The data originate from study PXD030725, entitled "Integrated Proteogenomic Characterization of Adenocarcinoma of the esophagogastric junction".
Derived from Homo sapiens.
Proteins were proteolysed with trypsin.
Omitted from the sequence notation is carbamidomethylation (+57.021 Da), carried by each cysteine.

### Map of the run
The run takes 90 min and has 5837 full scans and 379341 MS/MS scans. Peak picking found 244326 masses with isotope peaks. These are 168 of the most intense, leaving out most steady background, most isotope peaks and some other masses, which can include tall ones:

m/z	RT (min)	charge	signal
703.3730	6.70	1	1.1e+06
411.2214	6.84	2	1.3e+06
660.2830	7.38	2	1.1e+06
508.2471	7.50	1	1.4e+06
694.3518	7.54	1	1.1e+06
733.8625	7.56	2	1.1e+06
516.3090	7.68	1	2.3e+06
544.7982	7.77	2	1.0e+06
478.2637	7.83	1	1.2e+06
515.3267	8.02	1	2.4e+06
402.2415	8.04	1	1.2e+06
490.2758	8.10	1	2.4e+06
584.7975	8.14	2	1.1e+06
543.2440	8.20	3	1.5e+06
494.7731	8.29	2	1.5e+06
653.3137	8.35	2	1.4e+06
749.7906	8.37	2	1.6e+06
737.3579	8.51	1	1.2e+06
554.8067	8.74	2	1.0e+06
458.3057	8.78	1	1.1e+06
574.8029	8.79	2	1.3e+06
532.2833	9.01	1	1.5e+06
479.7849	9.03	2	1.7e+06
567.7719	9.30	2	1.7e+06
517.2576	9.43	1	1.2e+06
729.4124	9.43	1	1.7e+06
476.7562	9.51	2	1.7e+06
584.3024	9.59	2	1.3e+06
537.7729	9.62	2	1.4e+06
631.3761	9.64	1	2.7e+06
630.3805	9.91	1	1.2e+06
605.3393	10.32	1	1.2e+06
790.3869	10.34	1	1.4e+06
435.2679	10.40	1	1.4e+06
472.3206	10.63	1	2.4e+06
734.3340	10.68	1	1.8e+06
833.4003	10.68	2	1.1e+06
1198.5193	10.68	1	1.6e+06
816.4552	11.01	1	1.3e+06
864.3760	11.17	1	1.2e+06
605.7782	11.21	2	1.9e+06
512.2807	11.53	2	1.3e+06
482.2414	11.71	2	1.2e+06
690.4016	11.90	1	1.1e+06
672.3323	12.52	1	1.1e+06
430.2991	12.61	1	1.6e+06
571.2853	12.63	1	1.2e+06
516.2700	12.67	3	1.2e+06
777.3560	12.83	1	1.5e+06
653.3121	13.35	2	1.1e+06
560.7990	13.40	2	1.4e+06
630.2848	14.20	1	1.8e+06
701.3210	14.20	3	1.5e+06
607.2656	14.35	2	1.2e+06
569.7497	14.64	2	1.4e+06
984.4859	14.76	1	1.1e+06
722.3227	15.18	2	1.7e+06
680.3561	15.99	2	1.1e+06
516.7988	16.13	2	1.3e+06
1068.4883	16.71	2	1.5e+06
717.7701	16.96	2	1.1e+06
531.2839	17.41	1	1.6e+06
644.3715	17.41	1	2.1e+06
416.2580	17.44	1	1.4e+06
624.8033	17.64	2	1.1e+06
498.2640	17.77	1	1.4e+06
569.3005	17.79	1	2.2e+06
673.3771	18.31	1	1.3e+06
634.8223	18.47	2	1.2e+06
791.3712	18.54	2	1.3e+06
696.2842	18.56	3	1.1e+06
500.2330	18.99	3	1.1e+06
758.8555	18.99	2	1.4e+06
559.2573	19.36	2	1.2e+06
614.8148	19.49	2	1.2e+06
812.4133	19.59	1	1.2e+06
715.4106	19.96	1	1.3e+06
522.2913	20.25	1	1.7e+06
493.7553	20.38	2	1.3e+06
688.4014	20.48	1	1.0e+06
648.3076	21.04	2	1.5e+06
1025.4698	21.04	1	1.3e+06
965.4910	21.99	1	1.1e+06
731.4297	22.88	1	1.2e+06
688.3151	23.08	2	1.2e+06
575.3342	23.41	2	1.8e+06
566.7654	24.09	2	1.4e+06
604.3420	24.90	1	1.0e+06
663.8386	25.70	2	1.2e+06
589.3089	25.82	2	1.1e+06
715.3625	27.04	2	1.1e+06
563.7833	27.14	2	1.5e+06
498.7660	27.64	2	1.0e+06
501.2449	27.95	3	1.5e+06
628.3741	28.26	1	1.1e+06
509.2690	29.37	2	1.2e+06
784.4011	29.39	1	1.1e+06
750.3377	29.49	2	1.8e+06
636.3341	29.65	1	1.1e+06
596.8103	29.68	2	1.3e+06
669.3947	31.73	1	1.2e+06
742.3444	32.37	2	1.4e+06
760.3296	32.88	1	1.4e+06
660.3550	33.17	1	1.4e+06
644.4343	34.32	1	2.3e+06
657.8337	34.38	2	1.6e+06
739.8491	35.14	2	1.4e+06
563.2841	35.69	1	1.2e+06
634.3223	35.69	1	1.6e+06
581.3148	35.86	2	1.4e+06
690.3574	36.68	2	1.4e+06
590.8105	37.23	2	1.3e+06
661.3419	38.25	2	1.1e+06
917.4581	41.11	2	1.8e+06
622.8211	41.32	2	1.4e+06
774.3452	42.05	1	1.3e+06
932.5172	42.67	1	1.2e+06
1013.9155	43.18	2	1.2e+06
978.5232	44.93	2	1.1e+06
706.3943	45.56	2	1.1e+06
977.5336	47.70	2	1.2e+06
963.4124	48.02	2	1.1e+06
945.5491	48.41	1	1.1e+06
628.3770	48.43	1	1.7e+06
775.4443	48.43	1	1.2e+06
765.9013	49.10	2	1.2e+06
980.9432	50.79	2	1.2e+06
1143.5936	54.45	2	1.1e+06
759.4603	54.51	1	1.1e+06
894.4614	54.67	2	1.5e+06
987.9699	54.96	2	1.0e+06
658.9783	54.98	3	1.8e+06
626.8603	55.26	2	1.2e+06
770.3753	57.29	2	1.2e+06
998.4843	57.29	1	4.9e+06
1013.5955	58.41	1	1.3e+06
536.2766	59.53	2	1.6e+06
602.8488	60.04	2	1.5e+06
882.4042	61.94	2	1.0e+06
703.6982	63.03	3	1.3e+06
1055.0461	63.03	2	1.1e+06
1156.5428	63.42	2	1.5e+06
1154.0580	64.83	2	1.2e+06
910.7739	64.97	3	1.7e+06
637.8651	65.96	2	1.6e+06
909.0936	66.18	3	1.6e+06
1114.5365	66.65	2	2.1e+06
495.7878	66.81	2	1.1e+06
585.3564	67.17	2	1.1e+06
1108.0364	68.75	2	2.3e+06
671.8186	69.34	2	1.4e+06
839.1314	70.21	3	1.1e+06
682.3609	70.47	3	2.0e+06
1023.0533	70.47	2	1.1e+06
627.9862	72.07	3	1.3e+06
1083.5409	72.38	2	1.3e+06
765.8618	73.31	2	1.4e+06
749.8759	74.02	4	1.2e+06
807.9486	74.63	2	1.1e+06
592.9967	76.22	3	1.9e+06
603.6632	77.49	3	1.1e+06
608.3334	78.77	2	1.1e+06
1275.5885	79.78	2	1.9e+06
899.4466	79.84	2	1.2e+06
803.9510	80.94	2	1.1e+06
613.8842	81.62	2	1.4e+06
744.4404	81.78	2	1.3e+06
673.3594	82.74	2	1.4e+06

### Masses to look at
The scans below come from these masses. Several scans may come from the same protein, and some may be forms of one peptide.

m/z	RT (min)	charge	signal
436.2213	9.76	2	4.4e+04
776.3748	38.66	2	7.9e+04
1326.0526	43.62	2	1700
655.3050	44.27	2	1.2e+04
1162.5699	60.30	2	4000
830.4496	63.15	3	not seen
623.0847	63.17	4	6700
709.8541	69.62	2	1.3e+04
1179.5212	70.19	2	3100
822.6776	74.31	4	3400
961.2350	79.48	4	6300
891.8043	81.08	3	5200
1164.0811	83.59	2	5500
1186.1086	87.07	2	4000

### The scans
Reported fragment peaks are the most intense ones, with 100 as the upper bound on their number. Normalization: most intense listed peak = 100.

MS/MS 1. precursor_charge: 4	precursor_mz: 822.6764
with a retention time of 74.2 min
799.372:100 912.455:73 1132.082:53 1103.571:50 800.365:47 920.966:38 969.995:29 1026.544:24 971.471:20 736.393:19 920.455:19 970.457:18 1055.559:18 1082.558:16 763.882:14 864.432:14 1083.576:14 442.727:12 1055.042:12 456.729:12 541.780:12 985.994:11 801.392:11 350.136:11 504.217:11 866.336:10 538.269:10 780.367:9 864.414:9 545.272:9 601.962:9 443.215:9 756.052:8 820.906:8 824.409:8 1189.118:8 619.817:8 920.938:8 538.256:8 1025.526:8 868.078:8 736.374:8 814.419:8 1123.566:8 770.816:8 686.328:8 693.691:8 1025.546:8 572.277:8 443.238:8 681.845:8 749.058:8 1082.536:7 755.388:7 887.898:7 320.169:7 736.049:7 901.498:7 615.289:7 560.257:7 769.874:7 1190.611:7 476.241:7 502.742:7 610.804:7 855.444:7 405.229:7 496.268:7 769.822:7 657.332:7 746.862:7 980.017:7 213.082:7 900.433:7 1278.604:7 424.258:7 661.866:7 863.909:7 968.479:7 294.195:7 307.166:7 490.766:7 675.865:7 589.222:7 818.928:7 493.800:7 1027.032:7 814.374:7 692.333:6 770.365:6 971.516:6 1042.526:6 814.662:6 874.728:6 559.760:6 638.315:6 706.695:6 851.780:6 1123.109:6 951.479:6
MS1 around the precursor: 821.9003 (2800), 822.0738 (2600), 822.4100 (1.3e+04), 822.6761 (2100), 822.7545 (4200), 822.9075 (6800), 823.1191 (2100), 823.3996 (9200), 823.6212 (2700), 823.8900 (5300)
Peak labels: 657.332 (y10^2) | 863.909 (y14^2) | 920.455 (y15^2) | 969.995 (y16^2) | 1026.544 (y17^2) | 1055.042 (y18^2) | 1103.571 (y19^2) | 736.049 (y19^3) | 1132.082 (y20^2) | 538.256 (b5) | 799.372 (b7) | 912.455 (b8) | 456.729 (b8^2) | 1025.546 (b9) | 1082.558 (b10) | 541.780 (b10^2) | 1042.526 (y8-18) | 1123.566 (y20-17^2) | 864.414 (y14^2+i)
Proposed sequence: HIDATFNIIGPGIVLSNPDRPCHQIDLFK
Certainty: 90%
Other possibilities: none found
From: Glycine amidinotransferase, mitochondrial (GATM, P50440)

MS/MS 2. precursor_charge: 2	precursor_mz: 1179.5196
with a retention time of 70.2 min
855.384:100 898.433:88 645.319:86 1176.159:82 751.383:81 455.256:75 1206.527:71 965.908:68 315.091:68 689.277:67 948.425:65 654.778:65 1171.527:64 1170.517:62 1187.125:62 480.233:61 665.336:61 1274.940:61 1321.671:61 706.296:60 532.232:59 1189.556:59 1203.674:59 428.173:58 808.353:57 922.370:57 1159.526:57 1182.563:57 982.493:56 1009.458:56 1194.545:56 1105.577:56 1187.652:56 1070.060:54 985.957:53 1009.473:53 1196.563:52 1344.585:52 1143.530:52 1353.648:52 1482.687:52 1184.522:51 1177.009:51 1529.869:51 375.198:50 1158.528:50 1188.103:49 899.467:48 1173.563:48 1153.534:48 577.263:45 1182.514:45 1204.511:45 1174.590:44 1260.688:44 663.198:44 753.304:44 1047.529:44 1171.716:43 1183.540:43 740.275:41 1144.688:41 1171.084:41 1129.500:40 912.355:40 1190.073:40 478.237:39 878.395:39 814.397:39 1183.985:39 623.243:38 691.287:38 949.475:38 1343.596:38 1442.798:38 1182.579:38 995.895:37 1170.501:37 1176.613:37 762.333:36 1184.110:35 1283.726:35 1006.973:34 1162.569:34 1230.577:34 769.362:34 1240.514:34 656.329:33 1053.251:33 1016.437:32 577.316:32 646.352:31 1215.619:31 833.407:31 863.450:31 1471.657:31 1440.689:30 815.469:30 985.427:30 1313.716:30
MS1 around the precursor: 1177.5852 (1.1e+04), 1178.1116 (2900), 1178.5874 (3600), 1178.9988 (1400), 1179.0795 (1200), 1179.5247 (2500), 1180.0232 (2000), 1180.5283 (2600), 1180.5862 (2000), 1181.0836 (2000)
Peak labels: 478.237 (y4) | 577.316 (y5) | 751.383 (y7) | 898.433 (y8) | 948.425 (y16^2) | 577.263 (b5) | 706.296 (b6) | 1016.437 (b8) | 1471.657 (y13-18) | 689.277 (b6-17) | 1240.514 (b10-18) | 1170.517 (precursor-18^2)
Proposed sequence: ISFDNEYFNQSDFSSVAMTR
Certainty: 90%
Other possibilities: none found
From: Kinesin-like protein KIF1B (KIF1B, O60333)

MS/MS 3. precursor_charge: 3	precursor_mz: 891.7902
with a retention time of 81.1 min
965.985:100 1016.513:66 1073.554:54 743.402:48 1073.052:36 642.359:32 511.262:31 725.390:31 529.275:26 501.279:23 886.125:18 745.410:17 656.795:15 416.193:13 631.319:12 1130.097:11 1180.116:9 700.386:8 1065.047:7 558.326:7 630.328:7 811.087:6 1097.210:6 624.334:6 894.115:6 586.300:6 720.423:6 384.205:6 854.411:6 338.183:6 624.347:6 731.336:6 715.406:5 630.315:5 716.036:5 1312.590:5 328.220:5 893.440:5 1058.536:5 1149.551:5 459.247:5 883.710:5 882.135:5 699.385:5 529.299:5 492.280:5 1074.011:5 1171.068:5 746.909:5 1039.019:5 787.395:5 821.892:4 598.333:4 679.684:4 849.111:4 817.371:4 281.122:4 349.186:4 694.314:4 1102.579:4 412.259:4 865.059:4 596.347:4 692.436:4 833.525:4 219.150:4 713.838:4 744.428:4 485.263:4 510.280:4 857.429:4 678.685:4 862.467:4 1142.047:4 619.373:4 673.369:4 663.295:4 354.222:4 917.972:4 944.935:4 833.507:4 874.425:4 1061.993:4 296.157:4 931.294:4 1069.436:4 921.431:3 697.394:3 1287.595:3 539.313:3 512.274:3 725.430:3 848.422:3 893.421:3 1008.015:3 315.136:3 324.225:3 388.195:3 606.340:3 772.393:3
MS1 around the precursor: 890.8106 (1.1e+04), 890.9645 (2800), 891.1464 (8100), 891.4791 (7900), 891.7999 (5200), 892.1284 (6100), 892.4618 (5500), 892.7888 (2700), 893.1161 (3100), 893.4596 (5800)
Peak labels: 848.422 (y7) | 1312.590 (y11) | 656.795 (y11^2) | 965.985 (y17^2) | 1016.513 (y18^2) | 1073.052 (y19^2) | 1180.116 (y21^2) | 849.111 (y22^3) | 416.193 (b4) | 529.275 (b5) | 642.359 (b6) | 743.402 (b7) | 511.262 (b5-18) | 624.347 (b6-18) | 725.390 (b7-18) | 1102.579 (b20-18^2) | 388.195 (a4) | 501.279 (a5) | 715.406 (a7) | 886.125 (precursor-17^3) | 296.157 (int(TPP)) | 324.225 (int(PII)) | 328.220 (int(TII)) | 1073.554 (y19^2+i)
Proposed sequence: AGWTIITPPTPIIPDDHPLWMSSK
Certainty: 90%
Other possibilities: none found
From: Glycine amidinotransferase, mitochondrial (GATM, P50440)

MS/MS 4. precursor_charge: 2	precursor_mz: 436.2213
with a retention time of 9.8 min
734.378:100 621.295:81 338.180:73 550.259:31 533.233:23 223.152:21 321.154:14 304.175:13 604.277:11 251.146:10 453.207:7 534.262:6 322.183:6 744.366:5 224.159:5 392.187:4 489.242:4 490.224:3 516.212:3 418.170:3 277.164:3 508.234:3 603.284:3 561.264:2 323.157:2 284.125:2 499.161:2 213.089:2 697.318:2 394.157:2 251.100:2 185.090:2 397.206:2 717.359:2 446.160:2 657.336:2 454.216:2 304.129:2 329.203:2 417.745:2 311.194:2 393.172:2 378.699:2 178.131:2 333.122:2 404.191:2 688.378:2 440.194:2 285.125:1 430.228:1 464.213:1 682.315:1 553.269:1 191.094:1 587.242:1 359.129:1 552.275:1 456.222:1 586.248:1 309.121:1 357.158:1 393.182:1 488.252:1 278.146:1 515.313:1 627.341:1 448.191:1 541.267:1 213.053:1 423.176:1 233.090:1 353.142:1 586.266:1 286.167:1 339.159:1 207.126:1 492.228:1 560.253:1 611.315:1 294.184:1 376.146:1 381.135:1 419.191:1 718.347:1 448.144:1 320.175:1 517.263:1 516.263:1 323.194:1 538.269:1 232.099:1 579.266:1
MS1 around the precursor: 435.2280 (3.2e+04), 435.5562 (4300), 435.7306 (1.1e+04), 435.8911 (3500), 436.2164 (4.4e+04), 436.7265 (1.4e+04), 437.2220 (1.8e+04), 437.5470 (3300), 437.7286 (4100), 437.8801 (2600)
Peak labels: 338.180 (y2) | 453.207 (y3) | 550.259 (y4) | 621.295 (y5) | 734.378 (y6) | 251.146 (b2) | 322.183 (b3) | 534.262 (b5) | 321.154 (y2-17) | 533.233 (y4-17) | 603.284 (y5-18) | 717.359 (y6-17) | 304.175 (b3-18) | 223.152 (a2) | 376.146 (int(PDY)) | 397.206 (int(LAPD))
Proposed sequence: HLAPDYR
Certainty: 99%
Other possibilities: none found
From: Glycine amidinotransferase, mitochondrial (GATM, P50440)

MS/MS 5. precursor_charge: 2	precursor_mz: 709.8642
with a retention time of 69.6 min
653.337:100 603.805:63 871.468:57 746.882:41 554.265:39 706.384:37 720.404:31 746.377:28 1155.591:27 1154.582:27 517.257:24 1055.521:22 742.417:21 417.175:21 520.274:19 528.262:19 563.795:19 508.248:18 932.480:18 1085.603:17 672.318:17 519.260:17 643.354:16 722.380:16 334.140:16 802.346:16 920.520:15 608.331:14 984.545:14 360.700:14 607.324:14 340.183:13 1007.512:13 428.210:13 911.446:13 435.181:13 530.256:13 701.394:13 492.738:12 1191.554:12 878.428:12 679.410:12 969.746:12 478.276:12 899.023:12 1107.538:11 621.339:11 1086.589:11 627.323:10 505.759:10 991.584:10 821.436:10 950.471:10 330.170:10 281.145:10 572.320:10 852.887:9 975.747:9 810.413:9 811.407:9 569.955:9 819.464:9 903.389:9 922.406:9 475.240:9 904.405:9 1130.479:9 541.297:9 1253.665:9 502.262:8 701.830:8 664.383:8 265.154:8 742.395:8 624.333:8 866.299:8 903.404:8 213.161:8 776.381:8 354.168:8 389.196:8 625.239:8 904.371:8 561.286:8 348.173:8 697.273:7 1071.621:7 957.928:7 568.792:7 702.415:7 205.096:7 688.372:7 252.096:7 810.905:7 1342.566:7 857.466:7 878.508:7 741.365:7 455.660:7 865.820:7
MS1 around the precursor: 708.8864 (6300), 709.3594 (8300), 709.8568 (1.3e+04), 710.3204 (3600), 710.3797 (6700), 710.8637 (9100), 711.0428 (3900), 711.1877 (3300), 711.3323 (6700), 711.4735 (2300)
Peak labels: 265.154 (y2) | 572.320 (y5) | 643.354 (y6) | 742.417 (y7) | 871.468 (y8) | 984.545 (y9) | 1085.603 (y10) | 205.096 (b2) | 334.140 (b3) | 435.181 (b4) | 776.381 (b7) | 492.738 (b9^2) | 1055.521 (b10) | 528.262 (b10^2) | 1154.582 (b11) | 1253.665 (b12) | 627.323 (b12^2) | 417.175 (b4-18) | 530.256 (b5-18) | 519.260 (b10-18^2) | 568.792 (b11-18^2) | 1155.591 (b11+i)
Proposed sequence: FGETIEVAHAVVF
Certainty: 99%
Other possibilities: none found
From: 3-oxoacyl-[acyl-carrier-protein] reductase (CBR4, Q8N4T8)

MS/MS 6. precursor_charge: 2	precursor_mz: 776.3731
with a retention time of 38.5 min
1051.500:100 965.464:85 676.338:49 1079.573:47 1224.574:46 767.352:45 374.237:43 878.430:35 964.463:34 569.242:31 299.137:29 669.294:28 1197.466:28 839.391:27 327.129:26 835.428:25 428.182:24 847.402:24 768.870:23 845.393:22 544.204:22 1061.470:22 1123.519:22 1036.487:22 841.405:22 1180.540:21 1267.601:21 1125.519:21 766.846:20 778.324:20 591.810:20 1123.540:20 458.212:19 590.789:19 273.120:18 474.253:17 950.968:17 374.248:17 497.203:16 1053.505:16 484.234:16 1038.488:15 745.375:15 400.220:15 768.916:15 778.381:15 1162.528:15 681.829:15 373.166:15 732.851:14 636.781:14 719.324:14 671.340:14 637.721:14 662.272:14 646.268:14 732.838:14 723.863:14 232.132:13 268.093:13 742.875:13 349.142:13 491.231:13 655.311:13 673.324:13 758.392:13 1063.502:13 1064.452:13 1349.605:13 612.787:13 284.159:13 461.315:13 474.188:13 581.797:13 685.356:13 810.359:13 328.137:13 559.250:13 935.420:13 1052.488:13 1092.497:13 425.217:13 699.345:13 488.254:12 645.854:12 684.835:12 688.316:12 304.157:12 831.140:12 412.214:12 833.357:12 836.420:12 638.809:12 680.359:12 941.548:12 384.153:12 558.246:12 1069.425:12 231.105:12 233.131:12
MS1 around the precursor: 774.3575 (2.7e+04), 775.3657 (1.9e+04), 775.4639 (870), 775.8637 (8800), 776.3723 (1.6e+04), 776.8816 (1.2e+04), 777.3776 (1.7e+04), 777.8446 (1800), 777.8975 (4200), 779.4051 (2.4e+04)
Peak labels: nothing assigned
Proposed sequence: not identified

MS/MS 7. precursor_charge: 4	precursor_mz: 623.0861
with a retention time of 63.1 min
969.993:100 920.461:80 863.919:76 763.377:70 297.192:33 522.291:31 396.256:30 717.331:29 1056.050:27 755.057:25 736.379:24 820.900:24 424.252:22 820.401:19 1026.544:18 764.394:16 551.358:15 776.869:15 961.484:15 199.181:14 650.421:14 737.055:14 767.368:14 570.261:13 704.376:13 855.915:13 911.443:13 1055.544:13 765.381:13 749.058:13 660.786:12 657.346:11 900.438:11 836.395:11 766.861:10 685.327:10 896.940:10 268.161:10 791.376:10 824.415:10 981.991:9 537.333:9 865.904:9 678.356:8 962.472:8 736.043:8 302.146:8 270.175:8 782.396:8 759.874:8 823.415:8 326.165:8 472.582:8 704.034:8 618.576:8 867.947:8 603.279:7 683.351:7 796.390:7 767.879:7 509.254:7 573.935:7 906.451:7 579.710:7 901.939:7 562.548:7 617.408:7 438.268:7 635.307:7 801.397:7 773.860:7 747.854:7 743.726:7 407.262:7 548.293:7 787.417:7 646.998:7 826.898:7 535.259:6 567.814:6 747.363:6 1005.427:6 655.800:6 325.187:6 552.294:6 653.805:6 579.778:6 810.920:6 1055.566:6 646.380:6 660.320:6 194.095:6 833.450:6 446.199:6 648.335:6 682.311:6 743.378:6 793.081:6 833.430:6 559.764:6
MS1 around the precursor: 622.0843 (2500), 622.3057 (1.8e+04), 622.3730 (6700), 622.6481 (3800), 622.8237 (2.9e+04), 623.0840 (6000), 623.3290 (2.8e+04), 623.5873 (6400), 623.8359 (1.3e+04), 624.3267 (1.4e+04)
Against scan 1, this peptide measures about 798.36 Da lighter. The peaks in common include that scan's y10^2, y14^2, y15^2, y16^2, y17^2 and y19^3.
Peak labels: 407.262 (y3) | 522.291 (y4) | 657.346 (y10^2) | 763.377 (y12^2) | 509.254 (y12^3) | 820.401 (y13^2) | 863.919 (y14^2) | 920.461 (y15^2) | 969.993 (y16^2) | 646.998 (y16^3) | 1026.544 (y17^2) | 736.043 (y19^3) | 755.057 (y20^3) | 438.268 (b5) | 551.358 (b6) | 650.421 (b7) | 648.335 (y10-18^2) | 911.443 (y15-18^2) | 961.484 (y16-17^2) | 199.181 (a2) | 618.576 (precursor-18^4) | 325.187 (int(IGPG)) | 820.900 (y13^2+i)
Proposed sequence: IIGPGIVLSNPDRPCHQIDLFK
Certainty: 99%
Other possibilities: none found
From: Glycine amidinotransferase, mitochondrial (GATM, P50440)

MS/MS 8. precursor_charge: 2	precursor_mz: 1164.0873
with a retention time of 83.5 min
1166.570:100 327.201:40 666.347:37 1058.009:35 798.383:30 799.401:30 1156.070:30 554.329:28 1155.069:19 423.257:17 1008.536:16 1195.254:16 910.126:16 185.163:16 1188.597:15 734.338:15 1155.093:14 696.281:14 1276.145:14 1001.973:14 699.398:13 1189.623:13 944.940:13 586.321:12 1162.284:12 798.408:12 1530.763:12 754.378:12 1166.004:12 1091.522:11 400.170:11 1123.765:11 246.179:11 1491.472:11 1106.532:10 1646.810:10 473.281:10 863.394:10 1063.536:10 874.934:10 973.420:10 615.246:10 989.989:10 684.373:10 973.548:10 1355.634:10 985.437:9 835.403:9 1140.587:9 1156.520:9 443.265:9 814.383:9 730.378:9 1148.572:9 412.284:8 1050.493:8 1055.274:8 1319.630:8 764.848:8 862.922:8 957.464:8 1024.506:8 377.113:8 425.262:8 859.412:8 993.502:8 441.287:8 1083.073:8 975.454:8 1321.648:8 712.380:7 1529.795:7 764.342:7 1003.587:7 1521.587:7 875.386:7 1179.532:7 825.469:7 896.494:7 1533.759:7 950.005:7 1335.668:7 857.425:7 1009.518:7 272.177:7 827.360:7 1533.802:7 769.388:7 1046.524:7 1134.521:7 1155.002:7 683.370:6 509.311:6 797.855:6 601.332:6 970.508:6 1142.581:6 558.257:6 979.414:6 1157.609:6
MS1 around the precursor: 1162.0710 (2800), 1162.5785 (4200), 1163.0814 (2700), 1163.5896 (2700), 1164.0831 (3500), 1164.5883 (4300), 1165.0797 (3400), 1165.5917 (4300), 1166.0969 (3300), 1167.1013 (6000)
Peak labels: 423.257 (y3) | 586.321 (y4) | 699.398 (y5) | 1188.597 (y9) | 1319.630 (y10) | 1529.795 (y12) | 1058.009 (y17^2) | 327.201 (b3) | 554.329 (b5) | 683.370 (b6) | 798.408 (b7) | 1008.536 (b9) | 1355.634 (b12) | 814.383 (y13-17^2) | 666.347 (b6-17) | 185.163 (a2) | 1155.093 (precursor-18^2) | 377.113 (int(SEC)) | 558.257 (int(PLMSE))
Proposed sequence: LVNLNEDPLMSECLLYYIK
Certainty: 99%
Other possibilities: none found
From: Kinesin-like protein KIF1B (KIF1B, O60333) (or a close relative)

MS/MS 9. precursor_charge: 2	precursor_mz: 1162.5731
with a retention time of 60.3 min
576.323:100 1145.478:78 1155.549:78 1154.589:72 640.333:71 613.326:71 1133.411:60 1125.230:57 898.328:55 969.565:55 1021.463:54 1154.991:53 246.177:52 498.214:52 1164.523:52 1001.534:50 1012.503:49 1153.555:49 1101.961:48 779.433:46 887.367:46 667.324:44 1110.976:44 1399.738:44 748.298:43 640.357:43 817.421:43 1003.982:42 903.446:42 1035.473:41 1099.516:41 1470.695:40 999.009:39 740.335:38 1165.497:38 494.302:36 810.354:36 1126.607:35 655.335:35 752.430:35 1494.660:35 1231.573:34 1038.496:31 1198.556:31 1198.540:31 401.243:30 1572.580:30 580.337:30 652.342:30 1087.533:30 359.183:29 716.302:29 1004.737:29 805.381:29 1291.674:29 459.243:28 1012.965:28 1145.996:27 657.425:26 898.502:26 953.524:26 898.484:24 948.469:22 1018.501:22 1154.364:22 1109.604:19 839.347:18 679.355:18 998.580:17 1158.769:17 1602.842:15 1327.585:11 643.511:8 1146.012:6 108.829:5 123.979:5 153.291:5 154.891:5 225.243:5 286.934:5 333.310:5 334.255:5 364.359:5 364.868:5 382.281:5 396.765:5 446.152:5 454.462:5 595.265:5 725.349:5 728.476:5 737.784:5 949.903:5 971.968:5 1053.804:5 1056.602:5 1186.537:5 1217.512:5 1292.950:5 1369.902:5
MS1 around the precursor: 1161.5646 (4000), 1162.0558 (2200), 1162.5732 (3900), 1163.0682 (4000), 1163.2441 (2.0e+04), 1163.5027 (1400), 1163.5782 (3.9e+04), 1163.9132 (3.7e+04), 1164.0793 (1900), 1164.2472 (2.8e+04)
Peak labels: 246.177 (y2) | 576.323 (y5) | 1035.473 (y9) | 1198.540 (y10) | 1327.585 (y11) | 898.502 (b9) | 1126.607 (b11) | 494.302 (b5-17) | 580.337 (b6-18) | 752.430 (b8-18) | 1109.604 (b11-17) | 1153.555 (precursor-18^2)
Proposed sequence: GIINLSTAQVEYSEDQQAMVK
Certainty: 90%
Other possibilities: none found
From: Kinesin-like protein KIF1B (KIF1B, O60333)

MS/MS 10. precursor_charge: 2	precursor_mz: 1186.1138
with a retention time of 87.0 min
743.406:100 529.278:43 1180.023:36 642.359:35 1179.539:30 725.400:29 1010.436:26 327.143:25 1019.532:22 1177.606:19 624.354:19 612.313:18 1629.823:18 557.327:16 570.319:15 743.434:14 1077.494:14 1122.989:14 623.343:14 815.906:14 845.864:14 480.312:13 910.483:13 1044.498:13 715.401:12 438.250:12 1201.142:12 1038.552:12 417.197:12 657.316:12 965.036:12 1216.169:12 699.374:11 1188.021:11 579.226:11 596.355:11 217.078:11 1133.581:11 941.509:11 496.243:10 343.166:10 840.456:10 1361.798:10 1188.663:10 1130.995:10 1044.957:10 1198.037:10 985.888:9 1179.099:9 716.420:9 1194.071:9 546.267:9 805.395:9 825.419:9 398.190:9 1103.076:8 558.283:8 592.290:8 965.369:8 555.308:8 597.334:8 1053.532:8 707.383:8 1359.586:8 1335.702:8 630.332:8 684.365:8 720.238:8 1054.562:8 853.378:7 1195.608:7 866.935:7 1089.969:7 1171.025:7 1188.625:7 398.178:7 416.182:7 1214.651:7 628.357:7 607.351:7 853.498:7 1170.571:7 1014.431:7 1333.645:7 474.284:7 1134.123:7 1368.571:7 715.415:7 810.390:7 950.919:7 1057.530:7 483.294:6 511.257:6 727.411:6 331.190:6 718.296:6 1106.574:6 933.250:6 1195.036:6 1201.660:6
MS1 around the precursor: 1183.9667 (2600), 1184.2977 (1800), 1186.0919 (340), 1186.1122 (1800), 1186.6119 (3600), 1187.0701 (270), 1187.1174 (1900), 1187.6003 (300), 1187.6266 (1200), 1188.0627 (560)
Relative to scan 3, this peptide measures about 302.14 Da lighter. Shared peaks include that scan's b5, b6 and b7. Moved by the same mass: that scan's y11 to 1010.436 (y8 here).
Peak labels: 546.267 (y4) | 1010.436 (y8) | 1333.645 (y11) | 529.278 (b5) | 642.359 (b6) | 743.406 (b7) | 840.456 (b8) | 1038.552 (b10) | 1361.798 (b13) | 398.178 (b4-18) | 511.257 (b5-18) | 624.354 (b6-18) | 725.400 (b7-18) | 715.415 (a7) | 1177.606 (precursor-17^2)
Proposed sequence: AGWTIITPPTPIIPDDHPLWM
Certainty: 75%
Other possibilities: none found
From: Glycine amidinotransferase, mitochondrial (GATM, P50440), if the peptide is right

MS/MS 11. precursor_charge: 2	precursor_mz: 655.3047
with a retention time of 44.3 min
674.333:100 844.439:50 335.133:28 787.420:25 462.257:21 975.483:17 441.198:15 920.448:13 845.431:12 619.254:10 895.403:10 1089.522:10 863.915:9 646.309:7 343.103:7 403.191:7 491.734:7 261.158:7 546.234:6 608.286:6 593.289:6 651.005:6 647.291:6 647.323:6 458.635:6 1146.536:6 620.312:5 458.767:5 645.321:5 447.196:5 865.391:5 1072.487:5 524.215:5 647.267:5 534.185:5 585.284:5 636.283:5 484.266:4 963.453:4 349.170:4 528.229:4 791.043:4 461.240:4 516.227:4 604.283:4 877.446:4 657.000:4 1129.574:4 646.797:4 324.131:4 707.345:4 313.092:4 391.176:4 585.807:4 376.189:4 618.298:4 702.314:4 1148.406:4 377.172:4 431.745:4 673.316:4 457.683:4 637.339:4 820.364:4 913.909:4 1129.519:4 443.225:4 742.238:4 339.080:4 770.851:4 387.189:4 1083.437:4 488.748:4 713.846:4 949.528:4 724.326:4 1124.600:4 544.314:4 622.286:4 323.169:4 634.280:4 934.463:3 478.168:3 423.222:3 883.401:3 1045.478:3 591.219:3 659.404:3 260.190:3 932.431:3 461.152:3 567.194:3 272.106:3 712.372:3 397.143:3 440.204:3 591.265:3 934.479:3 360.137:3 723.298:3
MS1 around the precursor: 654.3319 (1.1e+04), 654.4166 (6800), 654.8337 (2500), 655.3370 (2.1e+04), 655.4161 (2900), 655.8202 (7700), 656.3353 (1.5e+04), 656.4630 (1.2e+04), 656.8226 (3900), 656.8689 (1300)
Peak labels: 349.170 (y3) | 462.257 (y4) | 674.333 (y6) | 787.420 (y7) | 844.439 (y8) | 975.483 (y9) | 1089.522 (y10) | 1146.536 (y11) | 335.133 (b3) | 636.283 (b6) | 1072.487 (y10-17) | 1129.519 (y11-17) | 619.254 (b6-17) | 608.286 (a6) | 646.309 (precursor-18^2) | 646.797 (precursor-17^2) | 441.198 (int(PDID)) | 528.229 (int(PDIDS))
Proposed sequence: YGNMGLPDIDSK
Certainty: 99%
Other possibilities: none found
From: Protein unc-93 homolog B1 (UNC93B1, Q9H1C4)

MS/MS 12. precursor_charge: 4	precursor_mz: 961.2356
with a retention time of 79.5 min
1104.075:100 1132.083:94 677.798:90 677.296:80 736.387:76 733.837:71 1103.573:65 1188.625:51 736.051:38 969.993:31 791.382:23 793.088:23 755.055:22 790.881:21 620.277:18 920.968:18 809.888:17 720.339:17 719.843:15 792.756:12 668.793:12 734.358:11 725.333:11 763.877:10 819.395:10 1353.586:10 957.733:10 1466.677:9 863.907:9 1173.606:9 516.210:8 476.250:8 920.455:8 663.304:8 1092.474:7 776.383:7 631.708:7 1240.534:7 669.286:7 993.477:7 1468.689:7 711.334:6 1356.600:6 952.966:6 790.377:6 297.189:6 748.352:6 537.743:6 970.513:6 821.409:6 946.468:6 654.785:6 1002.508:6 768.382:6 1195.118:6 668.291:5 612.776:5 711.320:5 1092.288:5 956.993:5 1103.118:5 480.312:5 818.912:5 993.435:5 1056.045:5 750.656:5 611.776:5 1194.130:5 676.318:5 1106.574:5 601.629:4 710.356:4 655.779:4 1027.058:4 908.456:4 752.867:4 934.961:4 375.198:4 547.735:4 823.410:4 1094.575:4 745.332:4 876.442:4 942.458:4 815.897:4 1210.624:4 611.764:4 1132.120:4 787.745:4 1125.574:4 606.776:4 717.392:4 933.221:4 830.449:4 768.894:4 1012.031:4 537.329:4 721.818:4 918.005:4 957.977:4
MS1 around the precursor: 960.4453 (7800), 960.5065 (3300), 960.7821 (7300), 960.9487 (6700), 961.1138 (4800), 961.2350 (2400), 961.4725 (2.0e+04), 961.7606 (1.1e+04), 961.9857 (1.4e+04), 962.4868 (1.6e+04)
Relative to scan 1, this peptide measures about 554.24 Da heavier. The peaks in common include scan 1's y14^2, y15^2, y16^2, y19^2, y19^3 and y20^2. Shifted by that mass, divided by the ion's charge: scan 1's b5 to 1092.474 (b10 here), b7 to 1353.586 (b12 here), b8 to 1466.677 (b13 here), b8^2 to 733.837 (b13^2 here).
Peak labels: 863.907 (y14^2) | 920.455 (y15^2) | 969.993 (y16^2) | 1103.573 (y19^2) | 736.051 (y19^3) | 1132.083 (y20^2) | 755.055 (y20^3) | 1188.625 (y21^2) | 792.756 (y21^3) | 830.449 (y22^3) | 1210.624 (y32^3) | 1092.474 (b10) | 620.277 (b11^2) | 1353.586 (b12) | 677.296 (b12^2) | 1466.677 (b13) | 733.837 (b13^2) | 790.377 (b14^2) | 1094.575 (y19-18^2) | 537.743 (b10-18^2) | 611.764 (b11-17^2) | 668.291 (b12-18^2) | 725.333 (b13-17^2) | 809.888 (b15-18^2) | 993.477 (b19-17^2) | 476.250 (int(TFNI)) | 677.798 (b12^2+i) | 736.387 (y19^3+i) | 793.088 (y21^3+i) | 1104.075 (y19^2+i)
Proposed sequence: DPNPMHIDATFNIIGPGIVLSNPDRPCHQIDLFK
Certainty: 90%
Other possibilities: none found
From: Glycine amidinotransferase, mitochondrial (GATM, P50440)

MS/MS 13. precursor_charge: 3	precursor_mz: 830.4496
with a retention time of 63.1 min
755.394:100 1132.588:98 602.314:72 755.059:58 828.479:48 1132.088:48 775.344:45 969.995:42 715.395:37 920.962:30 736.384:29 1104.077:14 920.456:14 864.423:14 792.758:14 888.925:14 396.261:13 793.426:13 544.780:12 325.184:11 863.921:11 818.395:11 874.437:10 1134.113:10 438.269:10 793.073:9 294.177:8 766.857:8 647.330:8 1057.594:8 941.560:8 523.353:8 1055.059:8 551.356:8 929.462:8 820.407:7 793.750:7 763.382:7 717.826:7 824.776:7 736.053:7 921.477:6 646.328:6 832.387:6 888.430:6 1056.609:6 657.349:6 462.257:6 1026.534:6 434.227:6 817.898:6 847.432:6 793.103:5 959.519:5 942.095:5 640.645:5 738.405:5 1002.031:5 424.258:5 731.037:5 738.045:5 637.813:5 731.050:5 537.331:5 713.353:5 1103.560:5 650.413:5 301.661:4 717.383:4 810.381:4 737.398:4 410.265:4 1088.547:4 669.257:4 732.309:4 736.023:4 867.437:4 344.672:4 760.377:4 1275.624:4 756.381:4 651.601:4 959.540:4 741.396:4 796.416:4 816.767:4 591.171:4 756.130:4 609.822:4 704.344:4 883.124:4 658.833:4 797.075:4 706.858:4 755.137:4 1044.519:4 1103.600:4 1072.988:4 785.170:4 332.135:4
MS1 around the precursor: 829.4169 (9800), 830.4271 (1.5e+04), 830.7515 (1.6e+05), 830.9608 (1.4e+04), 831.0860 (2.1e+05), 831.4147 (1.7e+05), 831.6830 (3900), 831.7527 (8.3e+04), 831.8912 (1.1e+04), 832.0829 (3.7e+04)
The same neutral mass as scan 7, at another charge and at about the same time. The peaks in common include scan 7's y12^2, y13^2, y14^2, y15^2, y16^2, y17^2, y19^3 and y20^3.
Peak labels: 294.177 (y2) | 657.349 (y10^2) | 763.382 (y12^2) | 820.407 (y13^2) | 863.921 (y14^2) | 920.456 (y15^2) | 969.995 (y16^2) | 1026.534 (y17^2) | 1055.059 (y18^2) | 1103.560 (y19^2) | 736.053 (y19^3) | 1132.088 (y20^2) | 755.059 (y20^3) | 792.758 (y21^3) | 438.269 (b5) | 551.356 (b6) | 650.413 (b7) | 824.776 (precursor-17^3) | 755.394 (y20^3+i) | 864.423 (y14^2+i) | 920.962 (y15^2+i) | 1132.588 (y20^2+i)
Proposed sequence: IIGPGIVLSNPDRPCHQIDLFK
Certainty: 99%
Other possibilities: none found
From: Glycine amidinotransferase, mitochondrial (GATM, P50440)

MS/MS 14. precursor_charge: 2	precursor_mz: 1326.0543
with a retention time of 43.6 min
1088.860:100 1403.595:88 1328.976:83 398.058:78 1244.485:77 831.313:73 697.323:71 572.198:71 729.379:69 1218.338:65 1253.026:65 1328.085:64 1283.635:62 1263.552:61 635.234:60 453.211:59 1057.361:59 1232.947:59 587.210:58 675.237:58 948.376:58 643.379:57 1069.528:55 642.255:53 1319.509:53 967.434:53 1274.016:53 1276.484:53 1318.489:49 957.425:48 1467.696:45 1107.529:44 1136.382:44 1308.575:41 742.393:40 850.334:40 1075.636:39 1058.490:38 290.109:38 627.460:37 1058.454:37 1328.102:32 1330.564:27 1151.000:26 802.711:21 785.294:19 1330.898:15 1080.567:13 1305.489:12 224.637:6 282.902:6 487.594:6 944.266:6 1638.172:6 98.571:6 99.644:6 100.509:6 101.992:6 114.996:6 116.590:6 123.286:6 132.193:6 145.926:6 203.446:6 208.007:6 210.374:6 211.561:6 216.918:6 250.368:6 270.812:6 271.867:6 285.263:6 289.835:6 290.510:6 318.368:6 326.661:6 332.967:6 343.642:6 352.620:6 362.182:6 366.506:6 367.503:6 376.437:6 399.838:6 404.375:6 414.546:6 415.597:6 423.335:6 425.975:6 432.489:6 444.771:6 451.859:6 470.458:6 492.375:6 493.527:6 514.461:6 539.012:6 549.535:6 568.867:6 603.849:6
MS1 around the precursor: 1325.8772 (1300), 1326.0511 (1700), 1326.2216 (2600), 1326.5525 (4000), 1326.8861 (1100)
Peak labels: 453.211 (y3) | 697.323 (y5) | 948.376 (b10) | 1253.026 (y23-18^2) | 1276.484 (b13-17)
Proposed sequence: AGEMASSAQDESETTVTGSDPFYDR
Certainty: 60%
Other possibilities: none found
From: Kinesin-like protein KIF1B (KIF1B, O60333), if the peptide is right

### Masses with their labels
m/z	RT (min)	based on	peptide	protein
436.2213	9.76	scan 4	HLAPDYR	GATM
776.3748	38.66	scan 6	unlabelled	-
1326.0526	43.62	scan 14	AGEMASSAQDESETTVTGSDPFYDR (uncertain)	KIF1B, if the peptide is right
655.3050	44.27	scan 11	YGNMGLPDIDSK	UNC93B1
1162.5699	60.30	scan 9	GIINLSTAQVEYSEDQQAMVK	KIF1B
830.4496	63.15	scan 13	IIGPGIVLSNPDRPCHQIDLFK	GATM
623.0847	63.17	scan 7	IIGPGIVLSNPDRPCHQIDLFK	GATM
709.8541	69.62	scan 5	FGETIEVAHAVVF	CBR4
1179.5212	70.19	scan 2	ISFDNEYFNQSDFSSVAMTR	KIF1B
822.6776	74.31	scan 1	HIDATFNIIGPGIVLSNPDRPCHQIDLFK	GATM
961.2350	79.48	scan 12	DPNPMHIDATFNIIGPGIVLSNPDRPCHQIDLFK	GATM
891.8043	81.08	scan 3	AGWTIITPPTPIIPDDHPLWMSSK	GATM
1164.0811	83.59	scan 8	LVNLNEDPLMSECLLYYIK	KIF1B (or a close relative)
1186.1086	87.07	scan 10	AGWTIITPPTPIIPDDHPLWM (uncertain)	GATM, if the peptide is right

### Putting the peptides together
- Scans 1, 3, 4, 7, 12 and 13: 5 peptides of Glycine amidinotransferase, mitochondrial (GATM, P50440). These scans cover residues 284-290, 298-331 and 333-356 of its 423 residues. Scan 10 may belong here too.
- Scans 2, 8 and 9: 3 peptides of Kinesin-like protein KIF1B (KIF1B, O60333). These scans cover residues 534-552, 1034-1053 and 1743-1763 of its 1816 residues. 1 of the peptides could also come from a close relative. Scan 14 may belong here too.